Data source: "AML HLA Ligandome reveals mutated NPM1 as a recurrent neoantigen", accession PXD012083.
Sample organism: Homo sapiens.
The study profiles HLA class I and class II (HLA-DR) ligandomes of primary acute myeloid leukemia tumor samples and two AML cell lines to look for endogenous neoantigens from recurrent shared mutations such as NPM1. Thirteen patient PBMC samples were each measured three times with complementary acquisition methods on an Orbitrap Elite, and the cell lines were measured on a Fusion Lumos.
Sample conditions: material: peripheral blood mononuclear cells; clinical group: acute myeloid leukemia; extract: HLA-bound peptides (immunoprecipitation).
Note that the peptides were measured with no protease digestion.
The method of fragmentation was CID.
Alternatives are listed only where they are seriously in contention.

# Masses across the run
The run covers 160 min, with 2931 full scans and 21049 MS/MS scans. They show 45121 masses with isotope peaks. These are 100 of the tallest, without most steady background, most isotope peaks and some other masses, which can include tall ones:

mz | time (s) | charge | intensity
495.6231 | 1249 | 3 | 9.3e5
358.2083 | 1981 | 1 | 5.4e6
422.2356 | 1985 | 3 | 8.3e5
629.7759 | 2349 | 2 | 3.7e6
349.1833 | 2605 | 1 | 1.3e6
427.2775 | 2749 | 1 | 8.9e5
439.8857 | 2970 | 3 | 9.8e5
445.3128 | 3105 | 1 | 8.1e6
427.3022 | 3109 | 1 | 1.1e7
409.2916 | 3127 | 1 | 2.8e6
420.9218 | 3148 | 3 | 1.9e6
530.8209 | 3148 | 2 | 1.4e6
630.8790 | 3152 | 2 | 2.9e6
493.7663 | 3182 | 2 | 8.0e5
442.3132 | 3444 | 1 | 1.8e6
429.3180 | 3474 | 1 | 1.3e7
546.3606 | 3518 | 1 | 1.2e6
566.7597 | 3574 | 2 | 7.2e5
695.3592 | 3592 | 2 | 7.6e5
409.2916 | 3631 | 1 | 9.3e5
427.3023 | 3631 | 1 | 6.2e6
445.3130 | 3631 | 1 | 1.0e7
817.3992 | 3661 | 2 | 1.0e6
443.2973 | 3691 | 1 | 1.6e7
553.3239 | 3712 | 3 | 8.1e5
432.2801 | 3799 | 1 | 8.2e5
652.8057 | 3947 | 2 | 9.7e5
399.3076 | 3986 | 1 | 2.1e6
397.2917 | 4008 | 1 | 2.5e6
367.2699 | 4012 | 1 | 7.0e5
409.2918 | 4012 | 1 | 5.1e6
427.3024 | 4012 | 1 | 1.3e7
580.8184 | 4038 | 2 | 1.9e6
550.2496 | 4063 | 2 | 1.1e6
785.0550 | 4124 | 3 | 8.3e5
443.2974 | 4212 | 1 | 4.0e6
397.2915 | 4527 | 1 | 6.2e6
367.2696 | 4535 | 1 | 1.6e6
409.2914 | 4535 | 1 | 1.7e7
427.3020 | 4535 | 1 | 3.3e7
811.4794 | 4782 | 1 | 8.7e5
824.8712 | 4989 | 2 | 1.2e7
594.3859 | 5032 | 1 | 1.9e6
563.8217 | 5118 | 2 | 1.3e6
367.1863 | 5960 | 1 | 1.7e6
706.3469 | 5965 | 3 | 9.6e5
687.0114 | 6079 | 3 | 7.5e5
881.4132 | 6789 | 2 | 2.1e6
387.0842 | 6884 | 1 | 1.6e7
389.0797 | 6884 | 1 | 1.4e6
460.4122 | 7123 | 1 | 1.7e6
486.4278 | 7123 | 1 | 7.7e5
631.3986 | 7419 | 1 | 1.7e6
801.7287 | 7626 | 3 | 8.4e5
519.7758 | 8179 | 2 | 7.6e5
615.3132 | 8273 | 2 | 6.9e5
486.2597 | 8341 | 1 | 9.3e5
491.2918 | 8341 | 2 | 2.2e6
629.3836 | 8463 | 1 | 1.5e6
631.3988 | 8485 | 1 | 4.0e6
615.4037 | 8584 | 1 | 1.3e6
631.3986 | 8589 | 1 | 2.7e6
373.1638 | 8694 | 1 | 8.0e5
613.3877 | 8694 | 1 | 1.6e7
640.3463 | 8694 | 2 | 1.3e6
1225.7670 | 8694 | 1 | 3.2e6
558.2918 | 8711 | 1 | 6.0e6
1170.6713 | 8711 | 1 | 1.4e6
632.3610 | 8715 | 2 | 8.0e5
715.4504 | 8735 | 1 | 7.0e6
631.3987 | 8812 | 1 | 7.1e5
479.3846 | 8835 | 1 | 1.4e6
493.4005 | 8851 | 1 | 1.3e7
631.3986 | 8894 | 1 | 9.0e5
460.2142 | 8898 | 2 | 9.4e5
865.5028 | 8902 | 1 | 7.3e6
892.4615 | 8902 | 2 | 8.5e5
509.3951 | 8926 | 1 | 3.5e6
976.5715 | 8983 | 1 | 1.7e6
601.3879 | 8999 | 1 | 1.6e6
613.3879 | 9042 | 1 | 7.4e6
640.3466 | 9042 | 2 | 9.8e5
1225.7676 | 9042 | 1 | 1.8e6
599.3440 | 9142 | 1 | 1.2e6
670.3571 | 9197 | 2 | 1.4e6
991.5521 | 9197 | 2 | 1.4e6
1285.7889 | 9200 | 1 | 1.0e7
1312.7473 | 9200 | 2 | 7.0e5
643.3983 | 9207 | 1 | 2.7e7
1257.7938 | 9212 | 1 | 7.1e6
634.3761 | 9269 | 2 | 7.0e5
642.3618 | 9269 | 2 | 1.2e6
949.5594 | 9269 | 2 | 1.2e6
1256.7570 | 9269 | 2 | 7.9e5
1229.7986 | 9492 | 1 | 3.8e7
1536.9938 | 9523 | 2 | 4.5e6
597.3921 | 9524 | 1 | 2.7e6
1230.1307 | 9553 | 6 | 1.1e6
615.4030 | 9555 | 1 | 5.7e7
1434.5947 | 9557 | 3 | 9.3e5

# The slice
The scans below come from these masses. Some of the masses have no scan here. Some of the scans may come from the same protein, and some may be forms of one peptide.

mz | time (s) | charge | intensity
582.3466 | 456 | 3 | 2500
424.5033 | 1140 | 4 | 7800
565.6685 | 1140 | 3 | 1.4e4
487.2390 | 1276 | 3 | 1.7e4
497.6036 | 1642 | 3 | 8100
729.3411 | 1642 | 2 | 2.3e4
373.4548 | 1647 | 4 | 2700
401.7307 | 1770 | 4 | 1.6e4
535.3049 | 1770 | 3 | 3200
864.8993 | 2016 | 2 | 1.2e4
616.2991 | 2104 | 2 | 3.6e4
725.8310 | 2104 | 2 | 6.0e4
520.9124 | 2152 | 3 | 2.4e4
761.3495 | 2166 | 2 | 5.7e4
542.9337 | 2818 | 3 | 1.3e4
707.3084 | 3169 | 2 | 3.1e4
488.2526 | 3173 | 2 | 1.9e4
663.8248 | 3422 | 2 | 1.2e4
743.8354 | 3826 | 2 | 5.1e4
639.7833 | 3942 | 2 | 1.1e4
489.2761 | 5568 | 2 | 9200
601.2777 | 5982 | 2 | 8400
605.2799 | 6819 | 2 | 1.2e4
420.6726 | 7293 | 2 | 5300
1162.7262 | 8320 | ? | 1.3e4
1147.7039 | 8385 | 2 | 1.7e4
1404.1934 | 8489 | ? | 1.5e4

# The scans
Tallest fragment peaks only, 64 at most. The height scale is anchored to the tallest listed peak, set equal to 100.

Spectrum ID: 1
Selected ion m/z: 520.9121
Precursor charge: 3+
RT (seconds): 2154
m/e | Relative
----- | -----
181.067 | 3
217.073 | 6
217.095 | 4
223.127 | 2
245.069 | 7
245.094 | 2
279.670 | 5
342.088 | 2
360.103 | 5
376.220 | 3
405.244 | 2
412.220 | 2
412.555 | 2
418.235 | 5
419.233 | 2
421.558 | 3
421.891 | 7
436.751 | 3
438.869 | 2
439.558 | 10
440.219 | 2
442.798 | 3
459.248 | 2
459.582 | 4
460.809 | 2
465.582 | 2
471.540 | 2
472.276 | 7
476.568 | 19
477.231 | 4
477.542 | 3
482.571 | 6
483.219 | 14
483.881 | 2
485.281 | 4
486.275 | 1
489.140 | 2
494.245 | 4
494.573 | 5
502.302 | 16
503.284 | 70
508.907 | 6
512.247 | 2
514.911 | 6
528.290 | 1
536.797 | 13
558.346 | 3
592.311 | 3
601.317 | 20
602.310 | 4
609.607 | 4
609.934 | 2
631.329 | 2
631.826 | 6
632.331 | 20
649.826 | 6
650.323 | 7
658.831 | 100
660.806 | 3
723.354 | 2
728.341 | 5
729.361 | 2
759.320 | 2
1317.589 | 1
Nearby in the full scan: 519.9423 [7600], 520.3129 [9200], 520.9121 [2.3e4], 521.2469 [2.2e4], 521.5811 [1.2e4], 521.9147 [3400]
Sequence: DEDEEAAKDRRNI (99%)
Ion assignments:
m/z 658.831: y11²⁺
m/z 601.317: y10²⁺
m/z 536.797: y9²⁺
m/z 439.558: y11³⁺
m/z 650.323: y11-NH3²⁺
m/z 472.276: y8²⁺
m/z 514.911: parent-H2O³⁺
m/z 649.826: y11-H2O²⁺
m/z 482.571: y12³⁺
m/z 360.103: b3
m/z 436.751: y7²⁺
m/z 592.311: y10-H2O²⁺
m/z 558.346: y4
m/z 723.354: y12²⁺
m/z 342.088: b3-H2O
m/z 489.140: b4
m/z 528.290: y9-NH3²⁺

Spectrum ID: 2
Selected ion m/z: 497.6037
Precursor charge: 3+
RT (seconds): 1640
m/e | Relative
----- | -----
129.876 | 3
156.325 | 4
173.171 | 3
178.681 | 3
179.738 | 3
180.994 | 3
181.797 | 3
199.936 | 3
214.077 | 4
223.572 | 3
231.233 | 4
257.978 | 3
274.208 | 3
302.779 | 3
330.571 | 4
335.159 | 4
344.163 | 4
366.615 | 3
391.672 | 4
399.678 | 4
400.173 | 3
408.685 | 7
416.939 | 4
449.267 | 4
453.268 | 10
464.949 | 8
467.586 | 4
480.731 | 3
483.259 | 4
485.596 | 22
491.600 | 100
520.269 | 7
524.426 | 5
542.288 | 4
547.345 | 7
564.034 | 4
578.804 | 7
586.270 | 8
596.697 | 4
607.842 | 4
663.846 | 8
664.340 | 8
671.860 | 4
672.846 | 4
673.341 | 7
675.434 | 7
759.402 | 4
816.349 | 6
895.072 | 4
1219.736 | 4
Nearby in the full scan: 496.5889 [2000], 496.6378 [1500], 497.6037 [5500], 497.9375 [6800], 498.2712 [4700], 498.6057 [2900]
Sequence: REYHTEKLVTSK (99%)
Ion assignments:
m/z 491.600: parent-H2O³⁺
m/z 453.268: y8²⁺
m/z 586.270: b4
m/z 664.340: b11-NH3²⁺
m/z 663.846: b11-H2O²⁺
m/z 675.434: y6
m/z 547.345: y5
m/z 578.804: b9²⁺
m/z 408.685: b6²⁺
m/z 520.269: b8-H2O²⁺
m/z 816.349: b6
m/z 399.678: b6-H2O²⁺
m/z 672.846: b11²⁺
m/z 335.159: b5-H2O²⁺
m/z 344.163: b5²⁺
m/z 400.173: b6-NH3²⁺

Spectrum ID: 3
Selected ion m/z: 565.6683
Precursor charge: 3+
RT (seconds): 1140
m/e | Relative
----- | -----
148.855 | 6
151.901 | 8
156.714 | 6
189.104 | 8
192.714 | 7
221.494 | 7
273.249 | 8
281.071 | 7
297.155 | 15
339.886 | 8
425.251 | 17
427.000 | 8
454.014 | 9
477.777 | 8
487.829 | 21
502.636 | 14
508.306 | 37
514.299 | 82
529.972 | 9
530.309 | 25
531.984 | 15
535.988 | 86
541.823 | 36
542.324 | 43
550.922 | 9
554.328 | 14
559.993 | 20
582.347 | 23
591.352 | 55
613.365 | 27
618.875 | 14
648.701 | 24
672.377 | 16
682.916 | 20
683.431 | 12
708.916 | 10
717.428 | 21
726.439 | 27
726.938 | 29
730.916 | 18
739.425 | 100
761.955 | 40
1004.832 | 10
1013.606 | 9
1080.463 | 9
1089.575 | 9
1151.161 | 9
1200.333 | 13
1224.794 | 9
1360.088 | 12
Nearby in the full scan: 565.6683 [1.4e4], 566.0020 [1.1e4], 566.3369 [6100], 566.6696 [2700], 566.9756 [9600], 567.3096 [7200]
Sequence: TAASKKAPAQKVPAQKA (99%)
Ion assignments:
m/z 739.425: b15²⁺
m/z 514.299: y5
m/z 591.352: b12²⁺
m/z 542.324: b11²⁺ 13C
m/z 761.955: y15²⁺
m/z 508.306: y15³⁺
m/z 541.823: b11²⁺
m/z 726.938: y14²⁺ 13C
m/z 726.439: y14²⁺
m/z 613.365: y6
m/z 582.347: b12-H2O²⁺
m/z 717.428: y14-H2O²⁺
m/z 682.916: y13²⁺
m/z 559.993: parent-NH3³⁺
m/z 730.916: b15-NH3²⁺
m/z 425.251: int(PAQK)
m/z 531.984: y16³⁺
m/z 297.155: int(PAQ)
m/z 618.875: y12²⁺
m/z 477.777: b10²⁺

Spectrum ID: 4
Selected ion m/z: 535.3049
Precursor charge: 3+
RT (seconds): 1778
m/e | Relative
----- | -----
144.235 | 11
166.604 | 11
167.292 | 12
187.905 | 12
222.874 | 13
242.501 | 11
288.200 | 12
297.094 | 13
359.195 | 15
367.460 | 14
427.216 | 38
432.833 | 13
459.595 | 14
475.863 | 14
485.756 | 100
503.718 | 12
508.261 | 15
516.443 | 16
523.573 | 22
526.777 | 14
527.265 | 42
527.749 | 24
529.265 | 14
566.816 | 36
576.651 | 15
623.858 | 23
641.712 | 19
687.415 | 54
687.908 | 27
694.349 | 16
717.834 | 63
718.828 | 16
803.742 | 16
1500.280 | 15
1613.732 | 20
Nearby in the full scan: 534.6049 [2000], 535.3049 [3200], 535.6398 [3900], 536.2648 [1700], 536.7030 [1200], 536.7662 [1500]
Sequence: TEKLVTSKGDKELR (90%)
Ion assignments:
m/z 687.415: y12²⁺
m/z 566.816: y10²⁺
m/z 359.195: b3
m/z 288.200: y2

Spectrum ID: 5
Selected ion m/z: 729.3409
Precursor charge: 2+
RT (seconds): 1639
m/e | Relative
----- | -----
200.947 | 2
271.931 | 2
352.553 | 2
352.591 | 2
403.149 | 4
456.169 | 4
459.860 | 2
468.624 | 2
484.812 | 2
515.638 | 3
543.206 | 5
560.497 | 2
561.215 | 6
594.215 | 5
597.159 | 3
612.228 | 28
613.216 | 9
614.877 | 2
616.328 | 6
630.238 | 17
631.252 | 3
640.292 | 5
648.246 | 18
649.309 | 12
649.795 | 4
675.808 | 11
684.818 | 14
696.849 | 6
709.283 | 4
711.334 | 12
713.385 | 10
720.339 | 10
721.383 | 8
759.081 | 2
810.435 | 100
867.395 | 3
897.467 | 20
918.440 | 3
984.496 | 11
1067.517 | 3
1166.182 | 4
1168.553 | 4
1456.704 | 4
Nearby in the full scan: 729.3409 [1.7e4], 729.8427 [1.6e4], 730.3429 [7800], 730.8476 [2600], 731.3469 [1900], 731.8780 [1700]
Sequence: TGEDASSPPPKTEAA (99%)
Ion assignments:
m/z 810.435: y8
m/z 897.467: y9
m/z 648.246: b7
m/z 630.238: b7-H2O
m/z 684.818: b14²⁺
m/z 649.309: b13²⁺
m/z 675.808: b14-H2O²⁺
m/z 984.496: y10
m/z 713.385: y7
m/z 720.339: parent-H2O²⁺
m/z 616.328: y6
m/z 561.215: b6
m/z 543.206: b6-H2O
m/z 640.292: b13-H2O²⁺
m/z 1168.553: b12
m/z 403.149: b4
m/z 456.169: b5-H2O
m/z 1067.517: b11

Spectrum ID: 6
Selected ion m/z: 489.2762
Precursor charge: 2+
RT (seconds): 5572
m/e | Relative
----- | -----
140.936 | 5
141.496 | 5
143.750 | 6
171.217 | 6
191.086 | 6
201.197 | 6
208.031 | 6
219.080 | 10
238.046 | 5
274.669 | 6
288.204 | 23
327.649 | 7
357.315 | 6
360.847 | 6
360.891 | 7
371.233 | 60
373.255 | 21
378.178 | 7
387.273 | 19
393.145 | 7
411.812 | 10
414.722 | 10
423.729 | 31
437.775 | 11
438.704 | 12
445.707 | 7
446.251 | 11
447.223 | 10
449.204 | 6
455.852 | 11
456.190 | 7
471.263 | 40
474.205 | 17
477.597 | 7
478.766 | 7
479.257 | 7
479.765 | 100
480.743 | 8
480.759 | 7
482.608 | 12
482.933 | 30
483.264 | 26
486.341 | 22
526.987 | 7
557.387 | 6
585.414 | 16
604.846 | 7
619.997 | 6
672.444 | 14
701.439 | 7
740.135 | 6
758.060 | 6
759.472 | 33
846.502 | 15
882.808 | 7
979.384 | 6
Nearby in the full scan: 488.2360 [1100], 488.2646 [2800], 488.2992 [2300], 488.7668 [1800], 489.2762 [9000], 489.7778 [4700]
Sequence: MSSSVVVRL (99%)
Ion assignments:
m/z 371.233: y7-H2O²⁺
m/z 759.472: y7
m/z 423.729: b8²⁺
m/z 288.204: y2
m/z 486.341: y4
m/z 387.273: y3
m/z 474.205: b5-H2O
m/z 585.414: y5
m/z 846.502: y8
m/z 672.444: y6
m/z 219.080: b2
m/z 414.722: b8-H2O²⁺
m/z 393.145: b4
m/z 480.759: parent-NH3²⁺
m/z 191.086: a2

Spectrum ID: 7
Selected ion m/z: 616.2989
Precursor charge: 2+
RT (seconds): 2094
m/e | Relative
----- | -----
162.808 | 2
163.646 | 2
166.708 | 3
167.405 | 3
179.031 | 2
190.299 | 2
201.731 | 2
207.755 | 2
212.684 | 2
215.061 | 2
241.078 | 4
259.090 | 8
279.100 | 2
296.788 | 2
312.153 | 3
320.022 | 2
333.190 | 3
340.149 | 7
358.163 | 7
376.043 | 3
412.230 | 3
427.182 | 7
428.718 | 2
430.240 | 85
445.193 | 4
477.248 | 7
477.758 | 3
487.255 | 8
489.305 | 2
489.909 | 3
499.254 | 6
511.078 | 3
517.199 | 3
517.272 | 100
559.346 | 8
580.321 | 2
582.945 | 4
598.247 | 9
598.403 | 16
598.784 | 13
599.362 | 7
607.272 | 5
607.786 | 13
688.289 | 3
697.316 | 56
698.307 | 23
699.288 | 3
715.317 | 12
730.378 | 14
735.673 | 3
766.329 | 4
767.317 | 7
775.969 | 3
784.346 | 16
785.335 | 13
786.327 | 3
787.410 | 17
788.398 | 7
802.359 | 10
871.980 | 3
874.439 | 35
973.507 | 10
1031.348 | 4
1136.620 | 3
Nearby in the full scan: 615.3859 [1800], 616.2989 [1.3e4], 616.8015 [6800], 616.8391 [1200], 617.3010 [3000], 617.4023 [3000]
Sequence: EEVSGNVSPGTR (99%)
Ion assignments:
m/z 517.272: y5
m/z 430.240: y4
m/z 697.316: b7-H2O
m/z 874.439: y9
m/z 698.307: b7-NH3
m/z 787.410: y8
m/z 784.346: b8-H2O
m/z 730.378: y7
m/z 607.786: parent-NH3²⁺
m/z 785.335: b8-NH3
m/z 715.317: b7
m/z 973.507: y10
m/z 802.359: b8
m/z 598.247: b6-H2O
m/z 487.255: y10²⁺
m/z 259.090: b2
m/z 358.163: b3
m/z 427.182: b4-H2O
m/z 340.149: b3-H2O
m/z 499.254: y5-H2O
m/z 445.193: b4
m/z 241.078: b2-H2O
m/z 412.230: y4-H2O
m/z 333.190: y3
m/z 428.718: y9-H2O²⁺

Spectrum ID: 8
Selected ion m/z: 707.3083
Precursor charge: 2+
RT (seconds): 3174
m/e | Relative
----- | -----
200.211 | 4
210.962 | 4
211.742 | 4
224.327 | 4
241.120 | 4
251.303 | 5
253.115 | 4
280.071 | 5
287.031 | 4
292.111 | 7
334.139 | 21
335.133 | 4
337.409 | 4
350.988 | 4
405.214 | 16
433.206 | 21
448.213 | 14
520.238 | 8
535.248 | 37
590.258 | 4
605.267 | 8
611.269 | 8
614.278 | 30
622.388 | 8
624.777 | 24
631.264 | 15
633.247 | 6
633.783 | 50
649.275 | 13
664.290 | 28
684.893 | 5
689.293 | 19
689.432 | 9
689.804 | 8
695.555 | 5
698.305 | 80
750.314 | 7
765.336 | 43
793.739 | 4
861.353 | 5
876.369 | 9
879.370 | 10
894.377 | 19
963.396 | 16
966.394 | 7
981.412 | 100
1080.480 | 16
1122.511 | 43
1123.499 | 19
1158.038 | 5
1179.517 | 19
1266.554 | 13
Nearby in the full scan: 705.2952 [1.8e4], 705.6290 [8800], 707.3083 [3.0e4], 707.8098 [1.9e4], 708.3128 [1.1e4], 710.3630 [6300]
Sequence: GEFVSETESRGSE (99%)
Ion assignments:
m/z 981.412: y9
m/z 698.305: parent-H2O²⁺
m/z 633.783: b12²⁺
m/z 765.336: y7
m/z 1122.511: b10
m/z 535.248: y5
m/z 614.278: y11²⁺
m/z 664.290: y6
m/z 624.777: b12-H2O²⁺
m/z 433.206: b4
m/z 334.139: b3
m/z 894.377: y8
m/z 1179.517: b11
m/z 963.396: y9-H2O
m/z 1080.480: y10
m/z 405.214: a4
m/z 631.264: b6-H2O
m/z 448.213: y4
m/z 1266.554: b12
m/z 649.275: b6
m/z 879.370: b8
m/z 876.369: y8-H2O
m/z 605.267: y11-H2O²⁺
m/z 520.238: b5
m/z 966.394: b9
m/z 292.111: y3
m/z 861.353: b8-H2O
m/z 590.258: b11²⁺

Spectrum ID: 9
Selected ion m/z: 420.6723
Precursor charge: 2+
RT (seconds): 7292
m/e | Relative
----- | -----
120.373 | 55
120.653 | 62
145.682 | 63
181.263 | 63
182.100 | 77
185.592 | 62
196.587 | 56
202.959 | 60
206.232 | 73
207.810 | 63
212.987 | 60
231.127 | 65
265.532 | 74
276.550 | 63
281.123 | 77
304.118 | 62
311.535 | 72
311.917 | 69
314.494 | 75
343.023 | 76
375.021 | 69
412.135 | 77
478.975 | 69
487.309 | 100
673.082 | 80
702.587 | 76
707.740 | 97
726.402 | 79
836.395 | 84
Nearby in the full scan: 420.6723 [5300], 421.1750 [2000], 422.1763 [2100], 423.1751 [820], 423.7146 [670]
Sequence: unknown

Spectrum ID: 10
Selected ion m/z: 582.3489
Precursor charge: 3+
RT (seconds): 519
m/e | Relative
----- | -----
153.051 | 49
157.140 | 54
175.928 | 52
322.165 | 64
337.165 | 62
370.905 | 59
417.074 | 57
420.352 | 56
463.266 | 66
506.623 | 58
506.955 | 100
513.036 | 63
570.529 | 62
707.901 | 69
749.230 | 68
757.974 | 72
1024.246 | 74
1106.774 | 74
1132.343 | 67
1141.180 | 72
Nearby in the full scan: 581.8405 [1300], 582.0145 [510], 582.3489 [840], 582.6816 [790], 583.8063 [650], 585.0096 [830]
Sequence: unassigned

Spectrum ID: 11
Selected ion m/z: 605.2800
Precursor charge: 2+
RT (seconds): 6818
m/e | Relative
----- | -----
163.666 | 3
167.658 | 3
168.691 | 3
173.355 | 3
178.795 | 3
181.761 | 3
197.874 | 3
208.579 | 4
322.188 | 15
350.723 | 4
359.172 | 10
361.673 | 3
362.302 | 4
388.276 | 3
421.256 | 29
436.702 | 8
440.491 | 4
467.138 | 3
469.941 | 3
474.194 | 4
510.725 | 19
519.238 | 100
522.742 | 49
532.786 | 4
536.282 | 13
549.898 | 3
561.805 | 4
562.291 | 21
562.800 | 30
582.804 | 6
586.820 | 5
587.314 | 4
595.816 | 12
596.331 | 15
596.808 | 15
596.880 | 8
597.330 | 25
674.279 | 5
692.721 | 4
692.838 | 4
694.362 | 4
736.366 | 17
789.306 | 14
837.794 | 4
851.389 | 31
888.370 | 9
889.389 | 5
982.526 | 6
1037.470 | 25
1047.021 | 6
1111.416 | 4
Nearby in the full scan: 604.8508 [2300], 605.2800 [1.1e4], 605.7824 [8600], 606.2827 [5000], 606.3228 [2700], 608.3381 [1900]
Sequence: TAWDEADVRF (99%)
Ion assignments:
m/z 519.238: y8²⁺
m/z 522.742: b9²⁺
m/z 851.389: y7
m/z 421.256: y3
m/z 1037.470: y8
m/z 510.725: y8-NH3²⁺
m/z 736.366: y6
m/z 322.188: y2
m/z 789.306: b7
m/z 536.282: y4
m/z 359.172: b3
m/z 888.370: b8
m/z 674.279: b6
m/z 474.194: b4

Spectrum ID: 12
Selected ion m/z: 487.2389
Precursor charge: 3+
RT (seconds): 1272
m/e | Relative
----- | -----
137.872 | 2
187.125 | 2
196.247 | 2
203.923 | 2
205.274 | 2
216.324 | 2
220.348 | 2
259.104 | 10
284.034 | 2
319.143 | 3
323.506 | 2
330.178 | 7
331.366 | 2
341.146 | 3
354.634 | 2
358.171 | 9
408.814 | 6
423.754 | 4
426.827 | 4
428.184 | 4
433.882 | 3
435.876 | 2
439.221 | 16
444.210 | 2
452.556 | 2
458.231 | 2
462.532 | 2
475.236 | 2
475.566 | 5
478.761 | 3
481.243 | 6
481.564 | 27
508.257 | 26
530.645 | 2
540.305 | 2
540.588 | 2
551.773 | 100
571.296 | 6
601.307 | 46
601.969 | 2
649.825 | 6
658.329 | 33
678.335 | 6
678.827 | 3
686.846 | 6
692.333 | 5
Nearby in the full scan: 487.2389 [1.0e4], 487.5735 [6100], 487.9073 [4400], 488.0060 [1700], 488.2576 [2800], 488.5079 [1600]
Sequence: SGNVSPGTRREYH (99%)
Ion assignments:
m/z 551.773: y9²⁺
m/z 601.307: y10²⁺
m/z 658.329: y11²⁺
m/z 481.564: parent-NH3³⁺
m/z 508.257: y8²⁺
m/z 439.221: y11³⁺
m/z 259.104: b3
m/z 358.171: b4
m/z 330.178: a4
m/z 686.846: y12²⁺
m/z 319.143: y2
m/z 341.146: b4-NH3
m/z 458.231: y12³⁺

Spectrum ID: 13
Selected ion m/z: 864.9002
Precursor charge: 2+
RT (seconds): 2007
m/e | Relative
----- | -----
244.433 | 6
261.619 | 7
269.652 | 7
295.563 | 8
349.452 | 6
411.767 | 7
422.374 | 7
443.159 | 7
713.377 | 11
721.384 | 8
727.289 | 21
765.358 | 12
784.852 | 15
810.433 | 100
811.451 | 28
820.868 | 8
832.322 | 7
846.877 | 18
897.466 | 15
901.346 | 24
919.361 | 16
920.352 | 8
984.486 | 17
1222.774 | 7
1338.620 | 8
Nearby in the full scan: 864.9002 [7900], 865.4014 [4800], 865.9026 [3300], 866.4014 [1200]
Relative to scan 5, the neutral mass is about 271.12 Da heavier. The peaks in common include scan 5's y7, y8, y9 and y10. Moved by the same mass, divided by the ion's charge: scan 5's b6 to 832.322 (b9 here), b7 to 919.361 (b10 here), b11 to 1338.620 (b14 here), b13²⁺ to 784.852 (b16²⁺ here).
Sequence: EAATGEDASSPPPKTEAA (90%)
Ion assignments:
m/z 810.433: y8
m/z 901.346: b10-H2O
m/z 727.289: b8-H2O
m/z 984.486: y10
m/z 919.361: b10
m/z 897.466: y9
m/z 784.852: b16²⁺
m/z 713.377: y7
m/z 1338.620: b14
m/z 832.322: b9

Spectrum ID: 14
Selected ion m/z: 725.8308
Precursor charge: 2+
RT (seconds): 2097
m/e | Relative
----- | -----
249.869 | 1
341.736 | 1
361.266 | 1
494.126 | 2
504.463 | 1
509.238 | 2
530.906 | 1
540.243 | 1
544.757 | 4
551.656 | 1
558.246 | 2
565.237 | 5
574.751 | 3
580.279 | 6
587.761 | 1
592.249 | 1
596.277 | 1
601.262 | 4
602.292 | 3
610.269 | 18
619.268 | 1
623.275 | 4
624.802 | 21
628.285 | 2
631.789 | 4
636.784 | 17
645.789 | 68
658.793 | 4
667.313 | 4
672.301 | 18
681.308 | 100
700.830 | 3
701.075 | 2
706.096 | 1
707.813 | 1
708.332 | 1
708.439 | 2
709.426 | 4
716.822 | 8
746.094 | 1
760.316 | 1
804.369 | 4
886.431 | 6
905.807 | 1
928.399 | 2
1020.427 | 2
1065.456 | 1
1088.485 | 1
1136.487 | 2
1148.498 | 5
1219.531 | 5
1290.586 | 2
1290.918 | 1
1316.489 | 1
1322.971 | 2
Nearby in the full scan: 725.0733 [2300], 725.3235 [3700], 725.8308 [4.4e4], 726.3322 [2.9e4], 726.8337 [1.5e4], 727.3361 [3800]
Sequence: SDPQHPAASEGAAAAA (99%)
Ion assignments:
m/z 681.308: b15²⁺
m/z 645.789: b14²⁺
m/z 624.802: y14²⁺
m/z 610.269: b13²⁺
m/z 672.301: b15-H2O²⁺
m/z 636.784: b14-H2O²⁺
m/z 716.822: parent-H2O²⁺
m/z 886.431: y11
m/z 565.237: b5
m/z 1148.498: b12
m/z 1219.531: b13
m/z 601.262: b13-H2O²⁺
m/z 804.369: b8
m/z 574.751: b12²⁺
m/z 1020.427: b10
m/z 1290.586: b14

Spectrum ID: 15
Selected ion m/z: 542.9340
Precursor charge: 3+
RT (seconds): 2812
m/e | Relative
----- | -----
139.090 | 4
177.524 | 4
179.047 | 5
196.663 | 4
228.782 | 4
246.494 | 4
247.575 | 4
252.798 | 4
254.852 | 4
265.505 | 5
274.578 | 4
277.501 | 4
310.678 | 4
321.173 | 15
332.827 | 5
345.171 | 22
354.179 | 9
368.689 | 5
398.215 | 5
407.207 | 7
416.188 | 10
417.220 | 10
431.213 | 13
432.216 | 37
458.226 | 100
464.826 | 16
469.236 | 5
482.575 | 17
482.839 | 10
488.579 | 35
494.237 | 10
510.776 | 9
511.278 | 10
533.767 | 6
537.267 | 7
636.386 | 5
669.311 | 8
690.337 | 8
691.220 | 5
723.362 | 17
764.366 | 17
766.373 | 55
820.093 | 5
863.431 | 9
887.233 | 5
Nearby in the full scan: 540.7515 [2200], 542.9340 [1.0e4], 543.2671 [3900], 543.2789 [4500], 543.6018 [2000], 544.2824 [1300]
Sequence: SGRDKYGPPTRTEY (90%)
Ion assignments:
m/z 766.373: y6
m/z 432.216: y7²⁺
m/z 345.171: b6-H2O²⁺
m/z 723.362: b13²⁺
m/z 764.366: b7
m/z 431.213: b8²⁺
m/z 416.188: b4
m/z 354.179: b6²⁺
m/z 863.431: y7
m/z 669.311: y5
m/z 537.267: parent-NH3³⁺

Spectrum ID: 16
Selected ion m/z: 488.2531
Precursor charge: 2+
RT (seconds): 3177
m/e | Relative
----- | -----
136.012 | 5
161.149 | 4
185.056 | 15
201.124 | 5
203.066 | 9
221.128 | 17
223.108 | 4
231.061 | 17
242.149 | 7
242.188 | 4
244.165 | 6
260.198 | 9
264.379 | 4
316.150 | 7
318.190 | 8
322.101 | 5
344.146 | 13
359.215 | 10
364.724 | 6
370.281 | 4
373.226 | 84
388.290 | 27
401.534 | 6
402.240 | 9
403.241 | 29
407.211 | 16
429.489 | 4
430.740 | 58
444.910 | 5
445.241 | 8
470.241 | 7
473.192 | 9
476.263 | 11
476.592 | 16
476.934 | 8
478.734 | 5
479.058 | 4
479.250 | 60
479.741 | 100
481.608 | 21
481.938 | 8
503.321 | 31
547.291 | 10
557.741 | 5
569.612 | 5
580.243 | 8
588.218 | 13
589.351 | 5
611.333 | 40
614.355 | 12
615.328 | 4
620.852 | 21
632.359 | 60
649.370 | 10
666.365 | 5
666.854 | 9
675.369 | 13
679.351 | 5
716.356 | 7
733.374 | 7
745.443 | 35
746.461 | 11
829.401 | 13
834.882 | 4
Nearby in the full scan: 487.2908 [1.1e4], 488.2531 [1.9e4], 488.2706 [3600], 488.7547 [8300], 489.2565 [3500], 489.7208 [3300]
Sequence: DDLEDKLK (60%) or DLDEDKLK (15%) or another sequence or form (25%)
Two adjacent residues could be the other way round.
Ion assignments under the best match:
m/z 479.741: parent-NH3²⁺
m/z 373.226: y6²⁺
m/z 479.250: parent-H2O²⁺
m/z 632.359: y5
m/z 430.740: y7²⁺
m/z 745.443: y6
m/z 503.321: y4
m/z 388.290: y3
m/z 231.061: b2
m/z 829.401: b7
m/z 588.218: b5
m/z 344.146: b3
m/z 614.355: y5-H2O
m/z 473.192: b4
m/z 203.066: a2
m/z 260.198: y2
m/z 316.150: a3
m/z 242.188: y2-H2O
m/z 615.328: y5-NH3
m/z 370.281: y3-H2O

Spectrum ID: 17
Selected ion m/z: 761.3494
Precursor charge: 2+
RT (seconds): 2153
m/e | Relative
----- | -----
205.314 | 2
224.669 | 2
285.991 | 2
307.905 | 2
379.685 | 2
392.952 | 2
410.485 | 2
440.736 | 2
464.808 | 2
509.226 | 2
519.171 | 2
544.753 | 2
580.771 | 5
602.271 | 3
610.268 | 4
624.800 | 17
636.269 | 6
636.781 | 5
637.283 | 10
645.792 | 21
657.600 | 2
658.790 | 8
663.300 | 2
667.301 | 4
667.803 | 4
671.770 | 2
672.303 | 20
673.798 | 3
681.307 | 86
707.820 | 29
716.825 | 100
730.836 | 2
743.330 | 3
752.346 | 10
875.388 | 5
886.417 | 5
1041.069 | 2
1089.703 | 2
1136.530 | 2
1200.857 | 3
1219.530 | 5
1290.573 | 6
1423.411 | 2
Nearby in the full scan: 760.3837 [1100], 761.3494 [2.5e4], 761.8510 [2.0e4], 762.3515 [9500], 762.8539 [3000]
Relative to scan 14, this peptide measures about 71.04 Da heavier. The peaks in common include that scan's y11 and y14²⁺. Shifted by that mass, divided by the ion's charge: scan 14's b5 to 636.269 (b6 here), b8 to 875.388 (b9 here), b12 to 1219.530 (b13 here), b12²⁺ to 610.268 (b13²⁺ here), b13 to 1290.573 (b14 here).
Sequence: ASDPQHPAASEGAAAAA (90%)
Ion assignments:
m/z 716.825: b16²⁺
m/z 681.307: b15²⁺
m/z 707.820: b16-H2O²⁺
m/z 645.792: b14²⁺
m/z 672.303: b15-H2O²⁺
m/z 624.800: y14²⁺
m/z 637.283: b14-NH3²⁺
m/z 752.346: parent-H2O²⁺
m/z 1290.573: b14
m/z 636.269: b6
m/z 636.781: b14-H2O²⁺
m/z 875.388: b9
m/z 1219.530: b13
m/z 886.417: y11
m/z 610.268: b13²⁺
m/z 673.798: y15-NH3²⁺

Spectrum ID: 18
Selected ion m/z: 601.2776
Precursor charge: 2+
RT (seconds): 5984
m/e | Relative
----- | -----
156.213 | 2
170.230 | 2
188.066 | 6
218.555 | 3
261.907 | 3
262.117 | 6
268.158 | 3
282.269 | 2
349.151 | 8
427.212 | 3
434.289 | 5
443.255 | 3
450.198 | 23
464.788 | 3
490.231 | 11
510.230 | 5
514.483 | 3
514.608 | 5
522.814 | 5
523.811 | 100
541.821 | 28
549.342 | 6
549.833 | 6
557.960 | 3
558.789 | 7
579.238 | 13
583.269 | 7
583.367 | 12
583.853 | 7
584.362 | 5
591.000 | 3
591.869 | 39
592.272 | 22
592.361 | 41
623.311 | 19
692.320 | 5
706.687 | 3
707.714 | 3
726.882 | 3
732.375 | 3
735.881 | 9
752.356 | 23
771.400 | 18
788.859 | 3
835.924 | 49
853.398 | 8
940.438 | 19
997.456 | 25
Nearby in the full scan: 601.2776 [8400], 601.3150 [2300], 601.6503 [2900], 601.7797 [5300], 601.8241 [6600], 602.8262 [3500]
Sequence: HASDVLETSGW (99%)
Ion assignments:
m/z 997.456: b10
m/z 752.356: b7
m/z 450.198: y4
m/z 592.272: parent-H2O²⁺
m/z 623.311: b6
m/z 940.438: b9
m/z 579.238: y5
m/z 490.231: b10-H2O²⁺
m/z 853.398: b8
m/z 349.151: y3
m/z 262.117: y2
m/z 692.320: y6
m/z 510.230: b5
m/z 427.212: b8²⁺

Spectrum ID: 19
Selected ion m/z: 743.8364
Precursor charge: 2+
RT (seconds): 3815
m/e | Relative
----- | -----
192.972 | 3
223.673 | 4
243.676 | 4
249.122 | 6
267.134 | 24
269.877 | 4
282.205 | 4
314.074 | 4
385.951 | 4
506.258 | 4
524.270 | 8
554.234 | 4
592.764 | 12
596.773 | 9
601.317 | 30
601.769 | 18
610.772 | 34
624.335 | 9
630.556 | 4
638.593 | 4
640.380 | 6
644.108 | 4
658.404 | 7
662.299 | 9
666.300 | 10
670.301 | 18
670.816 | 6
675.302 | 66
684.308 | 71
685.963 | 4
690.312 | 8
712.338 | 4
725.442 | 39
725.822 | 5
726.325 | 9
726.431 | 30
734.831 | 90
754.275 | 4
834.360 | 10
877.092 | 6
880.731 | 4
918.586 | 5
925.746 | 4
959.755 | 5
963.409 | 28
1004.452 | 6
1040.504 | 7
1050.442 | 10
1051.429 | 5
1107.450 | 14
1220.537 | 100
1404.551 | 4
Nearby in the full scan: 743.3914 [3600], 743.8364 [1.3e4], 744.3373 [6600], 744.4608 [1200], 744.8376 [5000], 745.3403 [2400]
Sequence: SETESRGSESGIFT (98%)
Ion assignments:
m/z 1220.537: b12
m/z 734.831: parent-H2O²⁺
m/z 684.308: b13²⁺
m/z 675.302: b13-H2O²⁺
m/z 610.772: b12²⁺
m/z 963.409: b9
m/z 267.134: y2
m/z 601.769: b12-H2O²⁺
m/z 1107.450: b11
m/z 834.360: b8
m/z 1050.442: b10
m/z 524.270: y5
m/z 690.312: b6
m/z 1040.504: y10
m/z 249.122: y2-H2O
m/z 554.234: b11²⁺
m/z 506.258: y5-H2O

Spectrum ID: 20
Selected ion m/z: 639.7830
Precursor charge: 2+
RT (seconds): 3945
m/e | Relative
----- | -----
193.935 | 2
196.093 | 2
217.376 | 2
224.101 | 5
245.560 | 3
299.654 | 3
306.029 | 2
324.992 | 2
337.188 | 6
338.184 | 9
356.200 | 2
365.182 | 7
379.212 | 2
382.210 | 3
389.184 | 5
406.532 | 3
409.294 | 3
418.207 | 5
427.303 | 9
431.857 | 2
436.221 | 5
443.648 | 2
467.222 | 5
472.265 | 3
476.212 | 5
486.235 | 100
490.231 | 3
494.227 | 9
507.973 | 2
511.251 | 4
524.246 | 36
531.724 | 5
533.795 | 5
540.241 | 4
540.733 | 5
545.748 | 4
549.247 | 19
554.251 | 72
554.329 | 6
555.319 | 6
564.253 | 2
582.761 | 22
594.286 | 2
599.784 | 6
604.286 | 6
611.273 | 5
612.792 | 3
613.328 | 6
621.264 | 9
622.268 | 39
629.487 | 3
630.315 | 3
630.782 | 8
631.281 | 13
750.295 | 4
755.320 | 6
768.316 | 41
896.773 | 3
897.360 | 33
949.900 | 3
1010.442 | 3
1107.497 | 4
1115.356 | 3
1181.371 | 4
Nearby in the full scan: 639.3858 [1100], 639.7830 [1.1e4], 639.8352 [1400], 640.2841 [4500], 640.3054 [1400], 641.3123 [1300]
Sequence: NGPLEEDGERY (99%)
Ion assignments:
m/z 554.251: y9²⁺
m/z 768.316: y6
m/z 524.246: y4
m/z 897.360: y7
m/z 582.761: y10²⁺
m/z 549.247: b10²⁺
m/z 338.184: y2
m/z 494.227: b5-NH3
m/z 621.264: y5-H2O
m/z 630.782: parent-H2O²⁺
m/z 365.182: b4-NH3
m/z 755.320: b7
m/z 467.222: y3
m/z 540.733: b10-NH3²⁺
m/z 1107.497: y9
m/z 540.241: b10-H2O²⁺
m/z 511.251: b5
m/z 1010.442: y8
m/z 382.210: b4

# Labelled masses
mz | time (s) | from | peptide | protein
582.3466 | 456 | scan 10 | unknown | -
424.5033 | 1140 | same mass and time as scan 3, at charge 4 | TAASKKAPAQKVPAQKA | RPL14
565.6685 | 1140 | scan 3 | TAASKKAPAQKVPAQKA | RPL14
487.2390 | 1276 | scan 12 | SGNVSPGTRREYH | FGA
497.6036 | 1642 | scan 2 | REYHTEKLVTSK | FGA
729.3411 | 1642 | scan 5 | TGEDASSPPPKTEAA | VAT1
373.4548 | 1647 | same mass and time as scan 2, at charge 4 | REYHTEKLVTSK | FGA
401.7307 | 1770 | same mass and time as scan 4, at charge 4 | TEKLVTSKGDKELR | FGA
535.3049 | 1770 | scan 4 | TEKLVTSKGDKELR | FGA
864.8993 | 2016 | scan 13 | EAATGEDASSPPPKTEAA | VAT1
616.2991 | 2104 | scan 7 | EEVSGNVSPGTR | FGA
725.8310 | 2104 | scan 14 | SDPQHPAASEGAAAAA | VAT1
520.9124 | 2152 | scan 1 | DEDEEAAKDRRNI | GYS1
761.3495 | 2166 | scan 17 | ASDPQHPAASEGAAAAA | VAT1
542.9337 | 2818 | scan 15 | SGRDKYGPPTRTEY | SRSF4
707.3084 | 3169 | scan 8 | GEFVSETESRGSE | FGA
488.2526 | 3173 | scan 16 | DDLEDKLK (uncertain) | -
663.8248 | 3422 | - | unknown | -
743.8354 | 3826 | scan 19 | SETESRGSESGIFT | FGA
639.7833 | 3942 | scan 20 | NGPLEEDGERY | GYS1
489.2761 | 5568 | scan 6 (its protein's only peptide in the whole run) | MSSSVVVRL | BLTP3B (rests on one peptide)
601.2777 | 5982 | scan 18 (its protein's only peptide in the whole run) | HASDVLETSGW | SPOP (rests on one peptide)
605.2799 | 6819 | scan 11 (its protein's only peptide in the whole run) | TAWDEADVRF | SLC37A1 (rests on one peptide)
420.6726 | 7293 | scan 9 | unknown | -
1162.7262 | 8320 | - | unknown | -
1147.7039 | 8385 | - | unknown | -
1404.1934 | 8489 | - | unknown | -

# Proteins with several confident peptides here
- Scans 1 and 20: 2 peptides of Glycogen [starch] synthase, muscle (GYS1, P13807). These scans cover residues 665-688 of its 737 residues.
- Scans 2, 4, 7, 8, 12 and 19: 6 peptides of Fibrinogen alpha chain (FGA, P02671). These scans cover residues 414-443 and 538-555 of its 866 residues.
- Scans 5, 13, 14 and 17: 4 peptides of Synaptic vesicle membrane protein VAT-1 homolog (VAT1, Q99536). These scans cover residues 9-42 of its 393 residues.